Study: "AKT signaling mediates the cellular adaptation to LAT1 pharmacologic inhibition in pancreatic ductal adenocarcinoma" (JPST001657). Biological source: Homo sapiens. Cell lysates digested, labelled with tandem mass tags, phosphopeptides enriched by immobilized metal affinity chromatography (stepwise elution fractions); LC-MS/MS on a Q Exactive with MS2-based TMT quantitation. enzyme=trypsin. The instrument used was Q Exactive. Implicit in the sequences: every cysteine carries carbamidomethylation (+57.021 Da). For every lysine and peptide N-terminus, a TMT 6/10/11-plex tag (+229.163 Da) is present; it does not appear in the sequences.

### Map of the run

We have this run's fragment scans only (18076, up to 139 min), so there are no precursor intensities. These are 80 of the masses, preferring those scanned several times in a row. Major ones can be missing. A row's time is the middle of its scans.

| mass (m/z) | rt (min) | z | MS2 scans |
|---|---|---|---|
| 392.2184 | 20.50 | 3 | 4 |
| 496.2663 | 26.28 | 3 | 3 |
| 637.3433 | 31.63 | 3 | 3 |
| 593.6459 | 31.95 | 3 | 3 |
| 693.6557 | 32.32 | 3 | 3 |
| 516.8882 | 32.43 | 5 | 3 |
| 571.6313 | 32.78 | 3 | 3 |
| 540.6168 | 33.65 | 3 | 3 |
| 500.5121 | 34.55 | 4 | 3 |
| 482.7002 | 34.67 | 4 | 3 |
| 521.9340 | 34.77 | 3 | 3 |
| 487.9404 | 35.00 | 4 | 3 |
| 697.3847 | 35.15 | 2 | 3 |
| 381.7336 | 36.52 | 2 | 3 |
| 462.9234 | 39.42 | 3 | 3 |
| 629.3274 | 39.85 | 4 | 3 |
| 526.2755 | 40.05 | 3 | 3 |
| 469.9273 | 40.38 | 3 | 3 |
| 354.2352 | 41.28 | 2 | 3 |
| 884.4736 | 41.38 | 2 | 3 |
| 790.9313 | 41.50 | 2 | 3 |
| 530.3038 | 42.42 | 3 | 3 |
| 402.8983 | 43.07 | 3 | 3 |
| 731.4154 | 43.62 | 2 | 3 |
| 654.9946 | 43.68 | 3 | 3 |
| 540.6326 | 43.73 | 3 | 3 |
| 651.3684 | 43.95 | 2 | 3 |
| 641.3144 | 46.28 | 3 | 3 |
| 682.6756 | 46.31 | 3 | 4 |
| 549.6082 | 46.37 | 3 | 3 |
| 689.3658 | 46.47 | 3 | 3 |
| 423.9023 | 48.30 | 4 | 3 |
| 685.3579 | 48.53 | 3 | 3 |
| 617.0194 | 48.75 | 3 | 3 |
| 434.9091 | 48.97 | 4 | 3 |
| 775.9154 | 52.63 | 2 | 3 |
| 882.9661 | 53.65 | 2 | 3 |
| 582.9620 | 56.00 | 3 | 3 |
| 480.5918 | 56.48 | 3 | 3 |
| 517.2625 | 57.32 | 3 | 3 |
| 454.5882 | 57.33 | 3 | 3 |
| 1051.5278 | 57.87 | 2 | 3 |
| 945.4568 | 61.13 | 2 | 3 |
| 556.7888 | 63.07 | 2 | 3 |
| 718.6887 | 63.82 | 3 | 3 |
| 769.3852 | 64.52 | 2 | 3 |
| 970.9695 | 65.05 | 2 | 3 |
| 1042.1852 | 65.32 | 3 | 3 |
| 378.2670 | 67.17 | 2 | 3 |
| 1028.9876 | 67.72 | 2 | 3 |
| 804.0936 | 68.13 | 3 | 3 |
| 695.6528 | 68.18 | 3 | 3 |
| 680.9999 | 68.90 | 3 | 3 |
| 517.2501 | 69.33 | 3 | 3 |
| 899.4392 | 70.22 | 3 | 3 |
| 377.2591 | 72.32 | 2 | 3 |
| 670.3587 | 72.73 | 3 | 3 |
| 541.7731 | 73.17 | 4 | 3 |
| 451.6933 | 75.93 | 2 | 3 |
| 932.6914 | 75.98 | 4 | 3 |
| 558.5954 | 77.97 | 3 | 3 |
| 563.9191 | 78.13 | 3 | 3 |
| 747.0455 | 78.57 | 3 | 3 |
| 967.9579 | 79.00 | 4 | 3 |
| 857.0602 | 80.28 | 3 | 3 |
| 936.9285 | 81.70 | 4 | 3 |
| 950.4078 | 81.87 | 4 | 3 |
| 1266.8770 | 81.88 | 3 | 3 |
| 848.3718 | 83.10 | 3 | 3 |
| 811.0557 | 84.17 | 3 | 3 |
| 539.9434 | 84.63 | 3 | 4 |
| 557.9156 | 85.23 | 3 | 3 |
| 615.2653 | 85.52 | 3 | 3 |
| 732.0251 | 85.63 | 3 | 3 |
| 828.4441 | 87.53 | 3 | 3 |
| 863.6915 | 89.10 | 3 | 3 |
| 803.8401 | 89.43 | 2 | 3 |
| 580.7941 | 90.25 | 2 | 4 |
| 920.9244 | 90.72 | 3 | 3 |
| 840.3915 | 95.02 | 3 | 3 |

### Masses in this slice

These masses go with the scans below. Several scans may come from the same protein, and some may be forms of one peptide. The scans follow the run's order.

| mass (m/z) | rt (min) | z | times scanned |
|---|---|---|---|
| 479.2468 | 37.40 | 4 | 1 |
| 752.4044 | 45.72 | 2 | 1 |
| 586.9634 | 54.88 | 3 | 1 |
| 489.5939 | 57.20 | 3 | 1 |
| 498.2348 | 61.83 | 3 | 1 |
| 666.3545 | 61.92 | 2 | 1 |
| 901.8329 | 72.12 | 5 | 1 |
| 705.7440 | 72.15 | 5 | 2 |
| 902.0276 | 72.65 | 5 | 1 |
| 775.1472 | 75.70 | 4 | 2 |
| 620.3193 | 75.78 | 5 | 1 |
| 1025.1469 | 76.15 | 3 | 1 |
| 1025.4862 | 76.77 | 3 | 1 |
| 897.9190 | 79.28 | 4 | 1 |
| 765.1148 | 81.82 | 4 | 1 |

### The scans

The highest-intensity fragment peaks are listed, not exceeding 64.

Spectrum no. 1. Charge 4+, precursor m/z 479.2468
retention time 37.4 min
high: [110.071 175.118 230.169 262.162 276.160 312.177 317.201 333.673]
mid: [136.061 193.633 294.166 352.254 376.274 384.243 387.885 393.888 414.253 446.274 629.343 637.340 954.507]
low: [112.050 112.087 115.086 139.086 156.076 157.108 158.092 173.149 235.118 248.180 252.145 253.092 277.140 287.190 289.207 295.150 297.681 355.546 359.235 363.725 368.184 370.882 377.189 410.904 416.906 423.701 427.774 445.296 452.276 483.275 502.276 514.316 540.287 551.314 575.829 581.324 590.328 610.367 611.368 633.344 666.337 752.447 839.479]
Interpreted peaks:
m/z 175.118: y1 +R
m/z 312.177: y2 +H
m/z 540.287: y4 +LD
m/z 637.340: y5 +P
m/z 317.201: b1 +S
m/z 414.253: b2 +P
m/z 551.314: b3 +H
m/z 276.160: b3²⁺
m/z 666.337: b4 +D
m/z 333.673: b4²⁺
m/z 377.189: b5²⁺ +S
m/z 370.882: b6³⁺ +K
m/z 157.108: y1-H2O
m/z 158.092: y1-NH3
m/z 294.166: y2-H2O
m/z 295.150: y2-NH3
m/z 575.829: y8-H3PO4²⁺
m/z 633.344: y9-H3PO4²⁺
m/z 368.184: b5-H2O²⁺
m/z 590.328: b7-H3PO4²⁺
m/z 289.207: a1
m/z 235.118: int. PH
m/z 253.092: int. HD
m/z 445.296: int. SK
m/z 110.071: H immonium
m/z 112.087: R-NH3 immonium
m/z 230.169: whole tag
Putative IDs: {"SPHDSKS[Phospho]PLDHR": "80%", "SPHDS[Phospho]KSPLDHR": "15%"}
Positional isomers that this scan does not fully resolve.
Source protein: Chromodomain-helicase-DNA-binding protein 2 (CHD2, O14647)

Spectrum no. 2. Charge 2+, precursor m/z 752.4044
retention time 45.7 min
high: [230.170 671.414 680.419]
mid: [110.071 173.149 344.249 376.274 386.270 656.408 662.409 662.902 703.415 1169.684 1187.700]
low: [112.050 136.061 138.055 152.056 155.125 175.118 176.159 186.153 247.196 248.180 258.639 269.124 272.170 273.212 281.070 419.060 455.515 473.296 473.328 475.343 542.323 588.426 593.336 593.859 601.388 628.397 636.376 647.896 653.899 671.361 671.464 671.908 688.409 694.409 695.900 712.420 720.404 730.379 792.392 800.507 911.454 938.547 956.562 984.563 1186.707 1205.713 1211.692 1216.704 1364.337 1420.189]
Interpreted peaks:
m/z 376.274: y1 +K
m/z 475.343: y2 +V
m/z 588.426: y3 +L
m/z 386.270: b1 +R
m/z 671.464: y4-CH4SO
m/z 800.507: y5-CH4SO
m/z 542.323: b3-H3PO4
m/z 671.361: b4-H3PO4
m/z 703.415: p-H3PO4²⁺
m/z 720.404: p-CH4SO²⁺
m/z 230.170: whole tag
Putative IDs: {"RSS[Phospho]EM[Oxidation]LVK": "80%", "RS[Phospho]SEM[Oxidation]LVK": "10%"}
Positional isomers that this scan does not fully resolve.
Source protein: Kinesin light chain 2 (KLC2, Q9H0B6)

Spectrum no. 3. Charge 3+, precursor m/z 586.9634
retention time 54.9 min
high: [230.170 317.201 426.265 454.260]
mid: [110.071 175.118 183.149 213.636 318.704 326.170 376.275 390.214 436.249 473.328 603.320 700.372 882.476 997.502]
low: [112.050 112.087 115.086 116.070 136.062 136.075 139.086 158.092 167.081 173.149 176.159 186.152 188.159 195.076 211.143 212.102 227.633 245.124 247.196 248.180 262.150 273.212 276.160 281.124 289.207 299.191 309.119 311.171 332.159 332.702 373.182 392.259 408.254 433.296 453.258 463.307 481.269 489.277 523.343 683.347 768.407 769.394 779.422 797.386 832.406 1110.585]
Interpreted peaks:
m/z 175.118: y1 +R
m/z 262.150: y2 +S
m/z 489.277: y4 +VQ
m/z 603.320: y5 +N
m/z 700.372: y6 +P
m/z 317.201: b1 +S
m/z 454.260: b2 +H
m/z 227.633: b2²⁺
m/z 276.160: b3²⁺ +P
m/z 332.702: b4²⁺ +L
m/z 779.422: b5 +D
m/z 158.092: y1-NH3
m/z 245.124: y2-NH3
m/z 373.182: y3-NH3
m/z 683.347: y6-NH3
m/z 769.394: y7-H3PO4
m/z 882.476: y8-H3PO4
m/z 997.502: y9-H3PO4
m/z 1110.585: y10-H3PO4
m/z 436.249: b2-H2O
m/z 481.269: b7-H3PO4²⁺
m/z 289.207: a1
m/z 426.265: a2
m/z 183.149: int. PL-CO
m/z 211.143: int. PL
m/z 212.102: int. PN
m/z 311.171: int. PNV
m/z 326.170: int. PLD
m/z 110.071: H immonium
m/z 112.087: R-NH3 immonium
m/z 230.170: whole tag
Putative IDs: {"SHPLDLS[Phospho]PNVQSR": "99%"}
Source protein: Arf-GAP with SH3 domain, ANK repeat and PH domain-containing protein 1 (ASAP1, Q9ULH1)

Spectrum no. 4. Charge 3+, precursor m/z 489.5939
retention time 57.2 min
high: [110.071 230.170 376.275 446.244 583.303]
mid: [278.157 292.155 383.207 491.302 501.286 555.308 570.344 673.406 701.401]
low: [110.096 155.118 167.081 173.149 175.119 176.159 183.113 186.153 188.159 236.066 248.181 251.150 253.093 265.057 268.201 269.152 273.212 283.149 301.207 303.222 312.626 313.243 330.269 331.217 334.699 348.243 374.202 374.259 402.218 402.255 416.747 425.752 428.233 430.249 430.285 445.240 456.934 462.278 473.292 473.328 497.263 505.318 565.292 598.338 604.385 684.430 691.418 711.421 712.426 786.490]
Interpreted peaks:
m/z 376.275: y1 +K
m/z 491.302: y2 +D
m/z 604.385: y3 +L
m/z 331.217: b1 +T
m/z 446.244: b2 +D
m/z 583.303: b3 +H
m/z 292.155: b3²⁺
m/z 473.292: y2-H2O
m/z 673.406: y4-H3PO4
m/z 786.490: y5-H3PO4
m/z 462.278: y6-H3PO4²⁺
m/z 428.233: b2-H2O
m/z 565.292: b3-H2O
m/z 283.149: b3-H2O²⁺
m/z 383.207: b5-H3PO4²⁺
m/z 497.263: b7-H3PO4²⁺
m/z 303.222: a1
m/z 555.308: a3
m/z 456.934: p-H3PO4³⁺
m/z 251.150: int. HL
m/z 253.093: int. DH
m/z 110.071: H immonium
m/z 230.170: whole tag
Putative IDs: {"TDHLS[Phospho]LDK": "99%"}
Source protein: Arf-GAP with SH3 domain, ANK repeat and PH domain-containing protein 1 (ASAP1, Q9ULH1)

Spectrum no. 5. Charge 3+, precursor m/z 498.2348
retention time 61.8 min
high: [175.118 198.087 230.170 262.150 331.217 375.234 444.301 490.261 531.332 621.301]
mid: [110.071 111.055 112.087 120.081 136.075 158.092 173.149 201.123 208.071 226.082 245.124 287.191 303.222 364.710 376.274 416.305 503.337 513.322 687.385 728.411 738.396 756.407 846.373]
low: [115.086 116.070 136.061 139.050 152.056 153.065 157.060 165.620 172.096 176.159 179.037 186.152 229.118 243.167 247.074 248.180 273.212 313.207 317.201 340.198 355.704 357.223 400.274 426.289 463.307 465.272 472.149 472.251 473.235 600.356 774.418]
Interpreted peaks:
m/z 175.118: y1 +R
m/z 262.150: y2 +S
m/z 375.234: y3 +L
m/z 490.261: y4 +D
m/z 621.301: y5 +M
m/z 331.217: b1 +T
m/z 444.301: b2 +L
m/z 531.332: b3 +S
m/z 158.092: y1-NH3
m/z 245.124: y2-NH3
m/z 357.223: y3-H2O
m/z 472.251: y4-H2O
m/z 473.235: y4-NH3
m/z 426.289: b2-H2O
m/z 513.322: b3-H2O
m/z 600.356: b4-H2O
m/z 687.385: b5-H3PO4
m/z 774.418: b6-H3PO4
m/z 303.222: a1
m/z 416.305: a2
m/z 503.337: a3
m/z 201.123: int. LS
m/z 229.118: int. DL
m/z 247.074: int. MD
m/z 112.087: R-NH3 immonium
m/z 230.170: whole tag
Putative IDs: {"TLSSS[Phospho]SMDLSR": "35%", "TLSSSS[Phospho]MDLSR": "30%", "TLSS[Phospho]SSMDLSR": "25%"}
Positional isomers that this scan does not fully resolve.
Source protein: Kinesin light chain 2 (KLC2, Q9H0B6)

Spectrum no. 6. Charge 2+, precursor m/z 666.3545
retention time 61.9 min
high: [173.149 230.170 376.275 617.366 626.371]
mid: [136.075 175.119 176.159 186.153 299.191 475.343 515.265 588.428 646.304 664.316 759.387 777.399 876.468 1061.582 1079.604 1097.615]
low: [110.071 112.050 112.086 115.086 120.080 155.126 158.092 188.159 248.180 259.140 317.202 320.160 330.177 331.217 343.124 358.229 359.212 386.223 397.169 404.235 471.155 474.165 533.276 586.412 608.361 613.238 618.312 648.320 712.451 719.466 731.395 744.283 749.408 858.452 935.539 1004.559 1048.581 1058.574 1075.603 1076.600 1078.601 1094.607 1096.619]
Interpreted peaks:
m/z 376.275: y1 +K
m/z 475.343: y2 +V
m/z 588.428: y3 +L
m/z 719.466: y4 +M
m/z 935.539: y6 +SE
m/z 397.169: b1 +S[Phospho]
m/z 613.238: b3 +SE
m/z 744.283: b4 +M
m/z 386.223: b2-H3PO4
m/z 515.265: b3-H3PO4
m/z 646.304: b4-H3PO4
m/z 759.387: b5-H3PO4
m/z 858.452: b6-H3PO4
m/z 617.366: p-H3PO4²⁺
m/z 230.170: whole tag
Putative IDs: {"S[Phospho]SEMLVK": "98%"}
Source protein: Kinesin light chain 2 (KLC2, Q9H0B6)

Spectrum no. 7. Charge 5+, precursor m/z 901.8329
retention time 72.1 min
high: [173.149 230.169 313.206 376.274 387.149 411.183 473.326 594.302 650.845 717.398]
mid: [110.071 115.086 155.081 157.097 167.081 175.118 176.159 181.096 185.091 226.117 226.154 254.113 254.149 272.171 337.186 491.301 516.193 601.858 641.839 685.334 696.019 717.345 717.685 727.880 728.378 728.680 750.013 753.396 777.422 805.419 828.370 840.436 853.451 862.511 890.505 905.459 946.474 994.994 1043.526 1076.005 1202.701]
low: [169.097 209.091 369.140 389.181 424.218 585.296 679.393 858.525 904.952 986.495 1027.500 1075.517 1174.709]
Interpreted peaks:
m/z 376.274: y1 +K
m/z 491.301: y2 +D
m/z 717.398: y4 +PE
m/z 750.013: y17³⁺
m/z 411.183: b1 +T[Phospho]
m/z 594.302: b8²⁺
m/z 650.845: b9²⁺ +I
m/z 727.880: b11²⁺ +PG
m/z 777.422: b12²⁺ +V
m/z 840.436: y13-H3PO4²⁺
m/z 904.952: y14-H3PO4²⁺
m/z 1075.517: y17-H3PO4²⁺
m/z 585.296: b8-H2O²⁺
m/z 1202.701: b9-H3PO4
m/z 601.858: b9-H3PO4²⁺
m/z 641.839: b9-H2O²⁺
m/z 254.149: int. PGV
m/z 387.149: int. PSSD
m/z 516.193: int. PSSDE
m/z 110.071: H immonium
m/z 230.169: whole tag
m/z 728.378: b11²⁺ isotope
m/z 905.459: y14-H3PO4²⁺ isotope
Putative IDs: {"T[Phospho]PPRDLPTIPGVTSPSSDEPPM[Oxidation]EASQSHLRNS[Phospho]PEDK isolated at M+1": "65%", "T[Phospho]PPRDLPTIPGVTSPSSDEPPM[Oxidation]EASQS[Phospho]HLRNSPEDK isolated at M+1": "15%", "T[Phospho]PPRDLPTIPGVTSPSSDEPPM[Oxidation]EAS[Phospho]QSHLRNSPEDK isolated at M+1": "10%"}
Positional isomers that this scan does not fully resolve.
Source protein: Eukaryotic translation initiation factor 4E-binding protein 1 (EIF4EBP1, Q13541)

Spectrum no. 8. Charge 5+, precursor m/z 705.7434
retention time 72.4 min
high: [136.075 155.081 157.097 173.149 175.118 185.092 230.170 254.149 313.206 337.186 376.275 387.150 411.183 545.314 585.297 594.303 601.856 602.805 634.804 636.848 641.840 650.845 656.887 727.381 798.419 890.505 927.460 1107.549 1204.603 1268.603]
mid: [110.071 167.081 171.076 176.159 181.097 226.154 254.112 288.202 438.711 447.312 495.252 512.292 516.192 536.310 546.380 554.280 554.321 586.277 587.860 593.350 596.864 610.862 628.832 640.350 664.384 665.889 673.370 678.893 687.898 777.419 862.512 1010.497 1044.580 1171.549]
Interpreted peaks:
m/z 175.118: y1 +R
m/z 288.202: y2 +L
m/z 512.292: y4 +SH
m/z 640.350: y5 +Q
m/z 727.381: y6 +S
m/z 798.419: y7 +A
m/z 927.460: y8 +E
m/z 1171.549: y10 +PM[Oxidation]
m/z 586.277: y10²⁺
m/z 1268.603: y11 +P
m/z 634.804: y11²⁺
m/z 411.183: b1 +T[Phospho]
m/z 438.711: b5²⁺
m/z 495.252: b6²⁺ +L
m/z 594.303: b8²⁺ +PT
m/z 650.845: b9²⁺ +I
m/z 777.419: b12²⁺ +PGV
m/z 1010.497: y9-CH4SO
m/z 1107.549: y10-CH4SO
m/z 554.280: y10-CH4SO²⁺
m/z 1204.603: y11-CH4SO
m/z 602.805: y11-CH4SO²⁺
m/z 545.314: b8-H3PO4²⁺
m/z 585.297: b8-H2O²⁺
m/z 601.856: b9-H3PO4²⁺
m/z 641.840: b9-H2O²⁺
m/z 678.893: b11-H3PO4²⁺
m/z 155.081: int. PG
m/z 157.097: int. GV
m/z 167.081: int. SP-H2O
m/z 185.092: int. SP
m/z 254.149: int. PGV
m/z 387.150: int. PSSD
m/z 516.192: int. PSSDE
m/z 110.071: H immonium
m/z 230.170: whole tag
Putative IDs: {"T[Phospho]PPRDLPTIPGVTSPSSDEPPM[Oxidation]EASQSHLR": "99%"}
Source protein: Eukaryotic translation initiation factor 4E-binding protein 1 (EIF4EBP1, Q13541)

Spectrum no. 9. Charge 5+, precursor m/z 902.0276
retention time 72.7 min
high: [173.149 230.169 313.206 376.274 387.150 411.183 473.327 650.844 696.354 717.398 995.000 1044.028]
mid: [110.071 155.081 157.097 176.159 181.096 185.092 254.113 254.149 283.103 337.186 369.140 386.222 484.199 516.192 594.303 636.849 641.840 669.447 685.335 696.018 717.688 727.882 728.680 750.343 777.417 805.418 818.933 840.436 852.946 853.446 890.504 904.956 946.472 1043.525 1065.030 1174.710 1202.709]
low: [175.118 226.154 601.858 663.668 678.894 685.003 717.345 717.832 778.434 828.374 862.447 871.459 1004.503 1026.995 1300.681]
Interpreted peaks:
m/z 376.274: y1 +K
m/z 717.398: y4 +PED
m/z 411.183: b1 +T[Phospho]
m/z 594.303: b8²⁺
m/z 1300.681: b9 +I
m/z 650.844: b9²⁺
m/z 727.882: b11²⁺ +PG
m/z 777.417: b12²⁺ +V
m/z 871.459: b14²⁺ +TS
m/z 840.436: y13-H3PO4²⁺
m/z 904.956: y14-H3PO4²⁺
m/z 1026.995: y16-H3PO4²⁺
m/z 778.434: b5-H3PO4
m/z 1202.709: b9-H3PO4
m/z 601.858: b9-H3PO4²⁺
m/z 641.840: b9-H2O²⁺
m/z 678.894: b11-H3PO4²⁺
m/z 818.933: b13-H2O²⁺
m/z 862.447: b14-H2O²⁺
m/z 254.149: int. PGV
m/z 387.150: int. PSSD
m/z 516.192: int. PSSDE
m/z 110.071: H immonium
m/z 230.169: whole tag
Putative IDs: {"T[Phospho]PPRDLPTIPGVTSPSSDEPPM[Oxidation]EASQSHLRNS[Phospho]PEDK isolated at M+2": "70%", "T[Phospho]PPRDLPTIPGVTSPSSDEPPM[Oxidation]EASQS[Phospho]HLRNSPEDK isolated at M+2": "10%", "T[Phospho]PPRDLPTIPGVTSPSSDEPPM[Oxidation]EAS[Phospho]QSHLRNSPEDK isolated at M+2": "5%"}
Positional isomers that this scan does not fully resolve.
Source protein: Eukaryotic translation initiation factor 4E-binding protein 1 (EIF4EBP1, Q13541)

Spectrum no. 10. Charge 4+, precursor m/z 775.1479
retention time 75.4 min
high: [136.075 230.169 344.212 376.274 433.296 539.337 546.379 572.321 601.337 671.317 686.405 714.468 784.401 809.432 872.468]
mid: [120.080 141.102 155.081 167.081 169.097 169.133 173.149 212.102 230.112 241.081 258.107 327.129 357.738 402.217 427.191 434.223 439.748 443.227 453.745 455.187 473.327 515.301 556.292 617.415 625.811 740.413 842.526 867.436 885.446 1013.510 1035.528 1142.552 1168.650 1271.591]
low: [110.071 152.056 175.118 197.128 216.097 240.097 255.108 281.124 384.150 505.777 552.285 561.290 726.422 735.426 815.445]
Interpreted peaks:
m/z 376.274: y1 +K
m/z 433.296: y2 +G
m/z 546.379: y3 +L
m/z 617.415: y4 +A
m/z 714.468: y5 +P
m/z 357.738: y5²⁺
m/z 842.526: y7 +GA
m/z 1168.650: y11
m/z 402.217: b2 +GD
m/z 515.301: b3 +L
m/z 572.321: b4 +G
m/z 740.413: b6 +PA
m/z 809.432: b7-H3PO4
m/z 212.102: int. PGG
m/z 327.129: int. PGGD
m/z 384.150: int. PGGDG
m/z 455.187: int. PGGDGA
m/z 230.169: whole tag
Putative IDs: {"GDLGPAS[Phospho]PSQELGSQPVPGGDGAPALGK": "90%"}
Source protein: Taperin (TPRN, Q4KMQ1)

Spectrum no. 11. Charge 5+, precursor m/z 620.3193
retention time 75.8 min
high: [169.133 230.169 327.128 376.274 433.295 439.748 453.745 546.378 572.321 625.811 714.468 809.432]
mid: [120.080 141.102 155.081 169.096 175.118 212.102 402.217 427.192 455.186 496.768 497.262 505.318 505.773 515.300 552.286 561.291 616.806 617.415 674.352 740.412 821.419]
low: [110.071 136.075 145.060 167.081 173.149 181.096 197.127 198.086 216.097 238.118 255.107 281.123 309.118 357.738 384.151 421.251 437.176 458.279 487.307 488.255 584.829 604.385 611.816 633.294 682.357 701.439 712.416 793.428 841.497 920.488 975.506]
The same neutral mass as scan 10, in a different charge state and at about the same time. The peaks in common include that scan's b4, b6, y1, y2, y3, y4, y5 and y5²⁺.
Interpreted peaks:
m/z 376.274: y1 +K
m/z 433.295: y2 +G
m/z 546.378: y3 +L
m/z 617.415: y4 +A
m/z 714.468: y5 +P
m/z 357.738: y5²⁺
m/z 584.829: y11²⁺
m/z 402.217: b2 +GD
m/z 515.300: b3 +L
m/z 572.321: b4 +G
m/z 740.412: b6 +PA
m/z 809.432: b7-H3PO4
m/z 487.307: a3
m/z 712.416: a6
m/z 141.102: int. PA-CO
m/z 145.060: int. GS
m/z 155.081: int. GP
m/z 169.096: int. PA
m/z 169.133: int. PV-CO
m/z 197.127: int. PV
m/z 198.086: int. SQ-H2O
m/z 212.102: int. PGG
m/z 216.097: int. SQ
m/z 327.128: int. PGGD
m/z 384.151: int. PGGDG
m/z 455.186: int. PGGDGA
m/z 230.169: whole tag
Putative IDs: {"GDLGPAS[Phospho]PSQELGSQPVPGGDGAPALGK": "90%"}
Source protein: Taperin (TPRN, Q4KMQ1)

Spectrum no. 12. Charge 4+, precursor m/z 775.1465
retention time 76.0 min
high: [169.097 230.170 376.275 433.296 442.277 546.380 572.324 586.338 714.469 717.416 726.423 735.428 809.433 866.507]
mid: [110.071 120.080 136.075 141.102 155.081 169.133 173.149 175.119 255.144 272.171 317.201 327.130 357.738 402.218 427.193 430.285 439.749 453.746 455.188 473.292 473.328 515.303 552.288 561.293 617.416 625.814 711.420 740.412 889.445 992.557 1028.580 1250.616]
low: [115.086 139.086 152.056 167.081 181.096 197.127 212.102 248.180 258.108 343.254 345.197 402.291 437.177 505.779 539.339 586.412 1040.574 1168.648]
The same neutral mass as scan 11, in a different charge state and at about the same time. Shared peaks include that scan's b4, b6, y1, y2, y3, y4, y5 and y5²⁺.
Interpreted peaks:
m/z 376.275: y1 +K
m/z 433.296: y2 +G
m/z 546.380: y3 +L
m/z 617.416: y4 +A
m/z 714.469: y5 +P
m/z 357.738: y5²⁺
m/z 1168.648: y11
m/z 402.218: b2 +GD
m/z 515.303: b3 +L
m/z 572.324: b4 +G
m/z 740.412: b6 +PA
m/z 809.433: b7-H3PO4
m/z 1250.616: b11-H3PO4
m/z 212.102: int. PGG
m/z 327.130: int. PGGD
m/z 455.188: int. PGGDGA
m/z 230.170: whole tag
Putative IDs: {"GDLGPAS[Phospho]PSQELGSQPVPGGDGAPALGK": "90%"}
Source protein: Taperin (TPRN, Q4KMQ1)

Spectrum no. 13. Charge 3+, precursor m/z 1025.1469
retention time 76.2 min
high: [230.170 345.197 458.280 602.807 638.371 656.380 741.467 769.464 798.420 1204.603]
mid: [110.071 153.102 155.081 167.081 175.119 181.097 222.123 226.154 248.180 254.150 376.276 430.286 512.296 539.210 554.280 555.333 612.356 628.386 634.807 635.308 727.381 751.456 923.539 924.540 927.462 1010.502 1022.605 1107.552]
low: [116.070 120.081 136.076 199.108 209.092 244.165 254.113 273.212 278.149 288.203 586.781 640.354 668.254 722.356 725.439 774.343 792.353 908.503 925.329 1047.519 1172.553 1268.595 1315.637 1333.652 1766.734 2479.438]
Relative to scan 8, the neutral mass is about 451.26 Da lighter. The peaks in common include that scan's y2, y4, y5, y6, y7, y8, y11 and y11²⁺.
Interpreted peaks:
m/z 175.119: y1 +R
m/z 288.203: y2 +L
m/z 512.296: y4 +SH
m/z 640.354: y5 +Q
m/z 727.381: y6 +S
m/z 798.420: y7 +A
m/z 927.462: y8 +E
m/z 1268.595: y11 +PPM[Oxidation]
m/z 634.807: y11²⁺
m/z 345.197: b1 +D
m/z 458.280: b2 +L
m/z 555.333: b3 +P
m/z 656.380: b4 +T
m/z 769.464: b5 +I
m/z 923.539: b7 +PG
m/z 1022.605: b8 +V
m/z 1010.502: y9-CH4SO
m/z 1107.552: y10-CH4SO
m/z 1204.603: y11-CH4SO
m/z 602.807: y11-CH4SO²⁺
m/z 1333.652: y12-CH4SO
m/z 638.371: b4-H2O
m/z 751.456: b5-H2O
m/z 430.286: a2
m/z 628.386: a4
m/z 741.467: a5
m/z 155.081: int. PG
m/z 181.097: int. PT-H2O
m/z 199.108: int. PT
m/z 254.150: int. PGV
m/z 110.071: H immonium
m/z 230.170: whole tag
m/z 635.308: y11²⁺ isotope
Putative IDs: {"DLPTIPGVTS[Phospho]PSSDEPPM[Oxidation]EASQSHLR": "60%", "DLPTIPGVT[Phospho]SPSSDEPPM[Oxidation]EASQSHLR": "15%", "DLPTIPGVTSPSS[Phospho]DEPPM[Oxidation]EASQSHLR": "10%", "DLPTIPGVTSPS[Phospho]SDEPPM[Oxidation]EASQSHLR": "10%"}
Positional isomers that this scan does not fully resolve.
Source protein: Eukaryotic translation initiation factor 4E-binding protein 1 (EIF4EBP1, Q13541)

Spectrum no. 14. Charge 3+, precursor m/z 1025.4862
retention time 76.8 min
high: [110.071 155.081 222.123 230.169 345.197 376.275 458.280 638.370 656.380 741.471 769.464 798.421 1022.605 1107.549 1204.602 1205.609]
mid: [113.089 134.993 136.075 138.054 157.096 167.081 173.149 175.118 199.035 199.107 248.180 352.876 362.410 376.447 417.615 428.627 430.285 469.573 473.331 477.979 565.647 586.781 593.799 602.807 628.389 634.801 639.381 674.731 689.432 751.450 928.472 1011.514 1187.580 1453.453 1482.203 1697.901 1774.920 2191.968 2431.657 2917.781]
Interpreted peaks:
m/z 175.118: y1 +R
m/z 798.421: y7
m/z 634.801: y11²⁺
m/z 345.197: b1 +D
m/z 458.280: b2 +L
m/z 656.380: b4 +PT
m/z 769.464: b5 +I
m/z 1022.605: b8 +PGV
m/z 1107.549: y10-CH4SO
m/z 1204.602: y11-CH4SO
m/z 602.807: y11-CH4SO²⁺
m/z 638.370: b4-H2O
m/z 751.450: b5-H2O
m/z 430.285: a2
m/z 628.389: a4
m/z 741.471: a5
m/z 110.071: H immonium
m/z 230.169: whole tag
m/z 1205.609: y11-CH4SO isotope
Putative IDs: {"DLPTIPGVTS[Phospho]PSSDEPPM[Oxidation]EASQSHLR isolated at M+1": "50%", "DLPTIPGVTSPS[Phospho]SDEPPM[Oxidation]EASQSHLR isolated at M+1": "10%", "DLPTIPGVTSPSS[Phospho]DEPPM[Oxidation]EASQSHLR isolated at M+1": "10%", "DLPTIPGVT[Phospho]SPSSDEPPM[Oxidation]EASQSHLR isolated at M+1": "10%"}
Positional isomers that this scan does not fully resolve.
Source protein: Eukaryotic translation initiation factor 4E-binding protein 1 (EIF4EBP1, Q13541)

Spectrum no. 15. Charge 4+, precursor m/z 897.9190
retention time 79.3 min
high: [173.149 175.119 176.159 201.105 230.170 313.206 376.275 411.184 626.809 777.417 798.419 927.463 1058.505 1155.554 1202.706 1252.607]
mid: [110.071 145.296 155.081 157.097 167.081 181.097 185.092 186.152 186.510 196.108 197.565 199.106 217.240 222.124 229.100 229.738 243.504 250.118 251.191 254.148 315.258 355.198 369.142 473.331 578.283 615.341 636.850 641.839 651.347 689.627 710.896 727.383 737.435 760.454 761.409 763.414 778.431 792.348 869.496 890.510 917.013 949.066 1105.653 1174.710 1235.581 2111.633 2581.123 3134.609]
Interpreted peaks:
m/z 175.119: y1 +R
m/z 727.383: y6
m/z 798.419: y7 +A
m/z 927.463: y8 +E
m/z 1058.505: y9 +M
m/z 1155.554: y10 +P
m/z 578.283: y10²⁺
m/z 1252.607: y11 +P
m/z 626.809: y11²⁺
m/z 411.184: b1 +T[Phospho]
m/z 777.417: b12²⁺
m/z 1235.581: y11-NH3
m/z 1202.706: b9-H3PO4
m/z 641.839: b9-H2O²⁺
m/z 155.081: int. PG
m/z 157.097: int. GV
m/z 167.081: int. PS-H2O
m/z 181.097: int. PT-H2O
m/z 185.092: int. PS
m/z 199.106: int. PT
m/z 201.105: int. PM-CO
m/z 229.100: int. PM
m/z 254.148: int. PGV
m/z 355.198: int. PGVT
m/z 110.071: H immonium
m/z 230.170: whole tag
Putative IDs: {"T[Phospho]PPRDLPTIPGVTS[Phospho]PSSDEPPMEASQSHLR": "35%", "T[Phospho]PPRDLPTIPGVTSPS[Phospho]SDEPPMEASQSHLR": "30%", "T[Phospho]PPRDLPTIPGVT[Phospho]SPSSDEPPMEASQSHLR": "10%", "T[Phospho]PPRDLPTIPGVTSPSS[Phospho]DEPPMEASQSHLR": "10%"}
Positional isomers that this scan does not fully resolve.
Source protein: Eukaryotic translation initiation factor 4E-binding protein 1 (EIF4EBP1, Q13541)

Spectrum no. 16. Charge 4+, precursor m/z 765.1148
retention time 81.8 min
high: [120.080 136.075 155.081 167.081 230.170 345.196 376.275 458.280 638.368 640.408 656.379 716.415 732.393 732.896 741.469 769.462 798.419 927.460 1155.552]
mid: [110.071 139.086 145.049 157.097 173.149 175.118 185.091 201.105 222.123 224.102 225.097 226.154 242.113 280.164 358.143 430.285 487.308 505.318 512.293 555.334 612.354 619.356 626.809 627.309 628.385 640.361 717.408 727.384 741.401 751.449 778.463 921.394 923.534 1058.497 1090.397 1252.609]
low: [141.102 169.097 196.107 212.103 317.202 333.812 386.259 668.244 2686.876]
Relative to scan 8, the neutral mass is about 467.25 Da lighter. Recurring here: scan 8's y1, y4, y6, y7 and y8.
Interpreted peaks:
m/z 175.118: y1 +R
m/z 512.293: y4 +SHL
m/z 727.384: y6 +SQ
m/z 798.419: y7 +A
m/z 927.460: y8 +E
m/z 1058.497: y9 +M
m/z 1155.552: y10 +P
m/z 1252.609: y11 +P
m/z 626.809: y11²⁺
m/z 345.196: b1 +D
m/z 458.280: b2 +L
m/z 555.334: b3 +P
m/z 656.379: b4 +T
m/z 769.462: b5 +I
m/z 923.534: b7 +PG
m/z 638.368: b4-H2O
m/z 751.449: b5-H2O
m/z 317.202: a1
m/z 430.285: a2
m/z 628.385: a4
m/z 741.469: a5
m/z 358.143: int. PME
m/z 110.071: H immonium
m/z 230.170: whole tag
m/z 627.309: y11²⁺ isotope
Putative IDs: {"DLPTIPGVTS[Phospho]PSSDEPPMEASQSHLR": "60%", "DLPTIPGVT[Phospho]SPSSDEPPMEASQSHLR": "15%", "DLPTIPGVTSPSS[Phospho]DEPPMEASQSHLR": "10%", "DLPTIPGVTSPS[Phospho]SDEPPMEASQSHLR": "10%"}
Positional isomers that this scan does not fully resolve.
Source protein: Eukaryotic translation initiation factor 4E-binding protein 1 (EIF4EBP1, Q13541)

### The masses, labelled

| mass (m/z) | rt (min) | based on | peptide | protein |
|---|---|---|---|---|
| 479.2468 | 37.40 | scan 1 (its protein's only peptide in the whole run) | SPHDSKS[Phospho]PLDHR (site uncertain) | CHD2 (rests on one peptide) |
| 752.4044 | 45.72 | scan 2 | RSS[Phospho]EM[Oxidation]LVK (site uncertain) | KLC2 |
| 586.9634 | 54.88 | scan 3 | SHPLDLS[Phospho]PNVQSR | ASAP1 |
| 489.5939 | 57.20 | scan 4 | TDHLS[Phospho]LDK | ASAP1 |
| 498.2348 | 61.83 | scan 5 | TLSSS[Phospho]SMDLSR (site uncertain) | KLC2 |
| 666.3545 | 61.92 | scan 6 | S[Phospho]SEMLVK | KLC2 |
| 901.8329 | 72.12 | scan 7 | T[Phospho]PPRDLPTIPGVTSPSSDEPPM[Oxidation]EASQSHLRNS[Phospho]PEDK isolated at M+1 (site uncertain) | EIF4EBP1 |
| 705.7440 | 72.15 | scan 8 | T[Phospho]PPRDLPTIPGVTSPSSDEPPM[Oxidation]EASQSHLR | EIF4EBP1 |
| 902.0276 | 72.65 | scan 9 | T[Phospho]PPRDLPTIPGVTSPSSDEPPM[Oxidation]EASQSHLRNS[Phospho]PEDK isolated at M+2 (site uncertain) | EIF4EBP1 |
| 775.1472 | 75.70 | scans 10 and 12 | GDLGPAS[Phospho]PSQELGSQPVPGGDGAPALGK | TPRN |
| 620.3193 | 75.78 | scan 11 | GDLGPAS[Phospho]PSQELGSQPVPGGDGAPALGK | TPRN |
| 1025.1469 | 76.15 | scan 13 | DLPTIPGVTS[Phospho]PSSDEPPM[Oxidation]EASQSHLR (site uncertain) | EIF4EBP1 |
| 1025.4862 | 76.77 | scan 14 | DLPTIPGVTS[Phospho]PSSDEPPM[Oxidation]EASQSHLR isolated at M+1 (site uncertain) | EIF4EBP1 |
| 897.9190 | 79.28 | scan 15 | T[Phospho]PPRDLPTIPGVTS[Phospho]PSSDEPPMEASQSHLR (site uncertain) | EIF4EBP1 |
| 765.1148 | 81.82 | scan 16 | DLPTIPGVTS[Phospho]PSSDEPPMEASQSHLR (site uncertain) | EIF4EBP1 |

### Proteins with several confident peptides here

- Scans 2, 5 and 6: 3 peptides of Kinesin light chain 2 (KLC2, Q9H0B6). These scans cover residues 555-562 and 606-616 of its 622 residues.
- Scans 3 and 4: 2 peptides of Arf-GAP with SH3 domain, ANK repeat and PH domain-containing protein 1 (ASAP1, Q9ULH1). These scans cover residues 906-913 and 1021-1033 of its 1129 residues.
- Scans 7, 8, 9, 13, 14, 15 and 16: 3 peptides of Eukaryotic translation initiation factor 4E-binding protein 1 (EIF4EBP1, Q13541). These scans cover residues 70-105 of its 118 residues.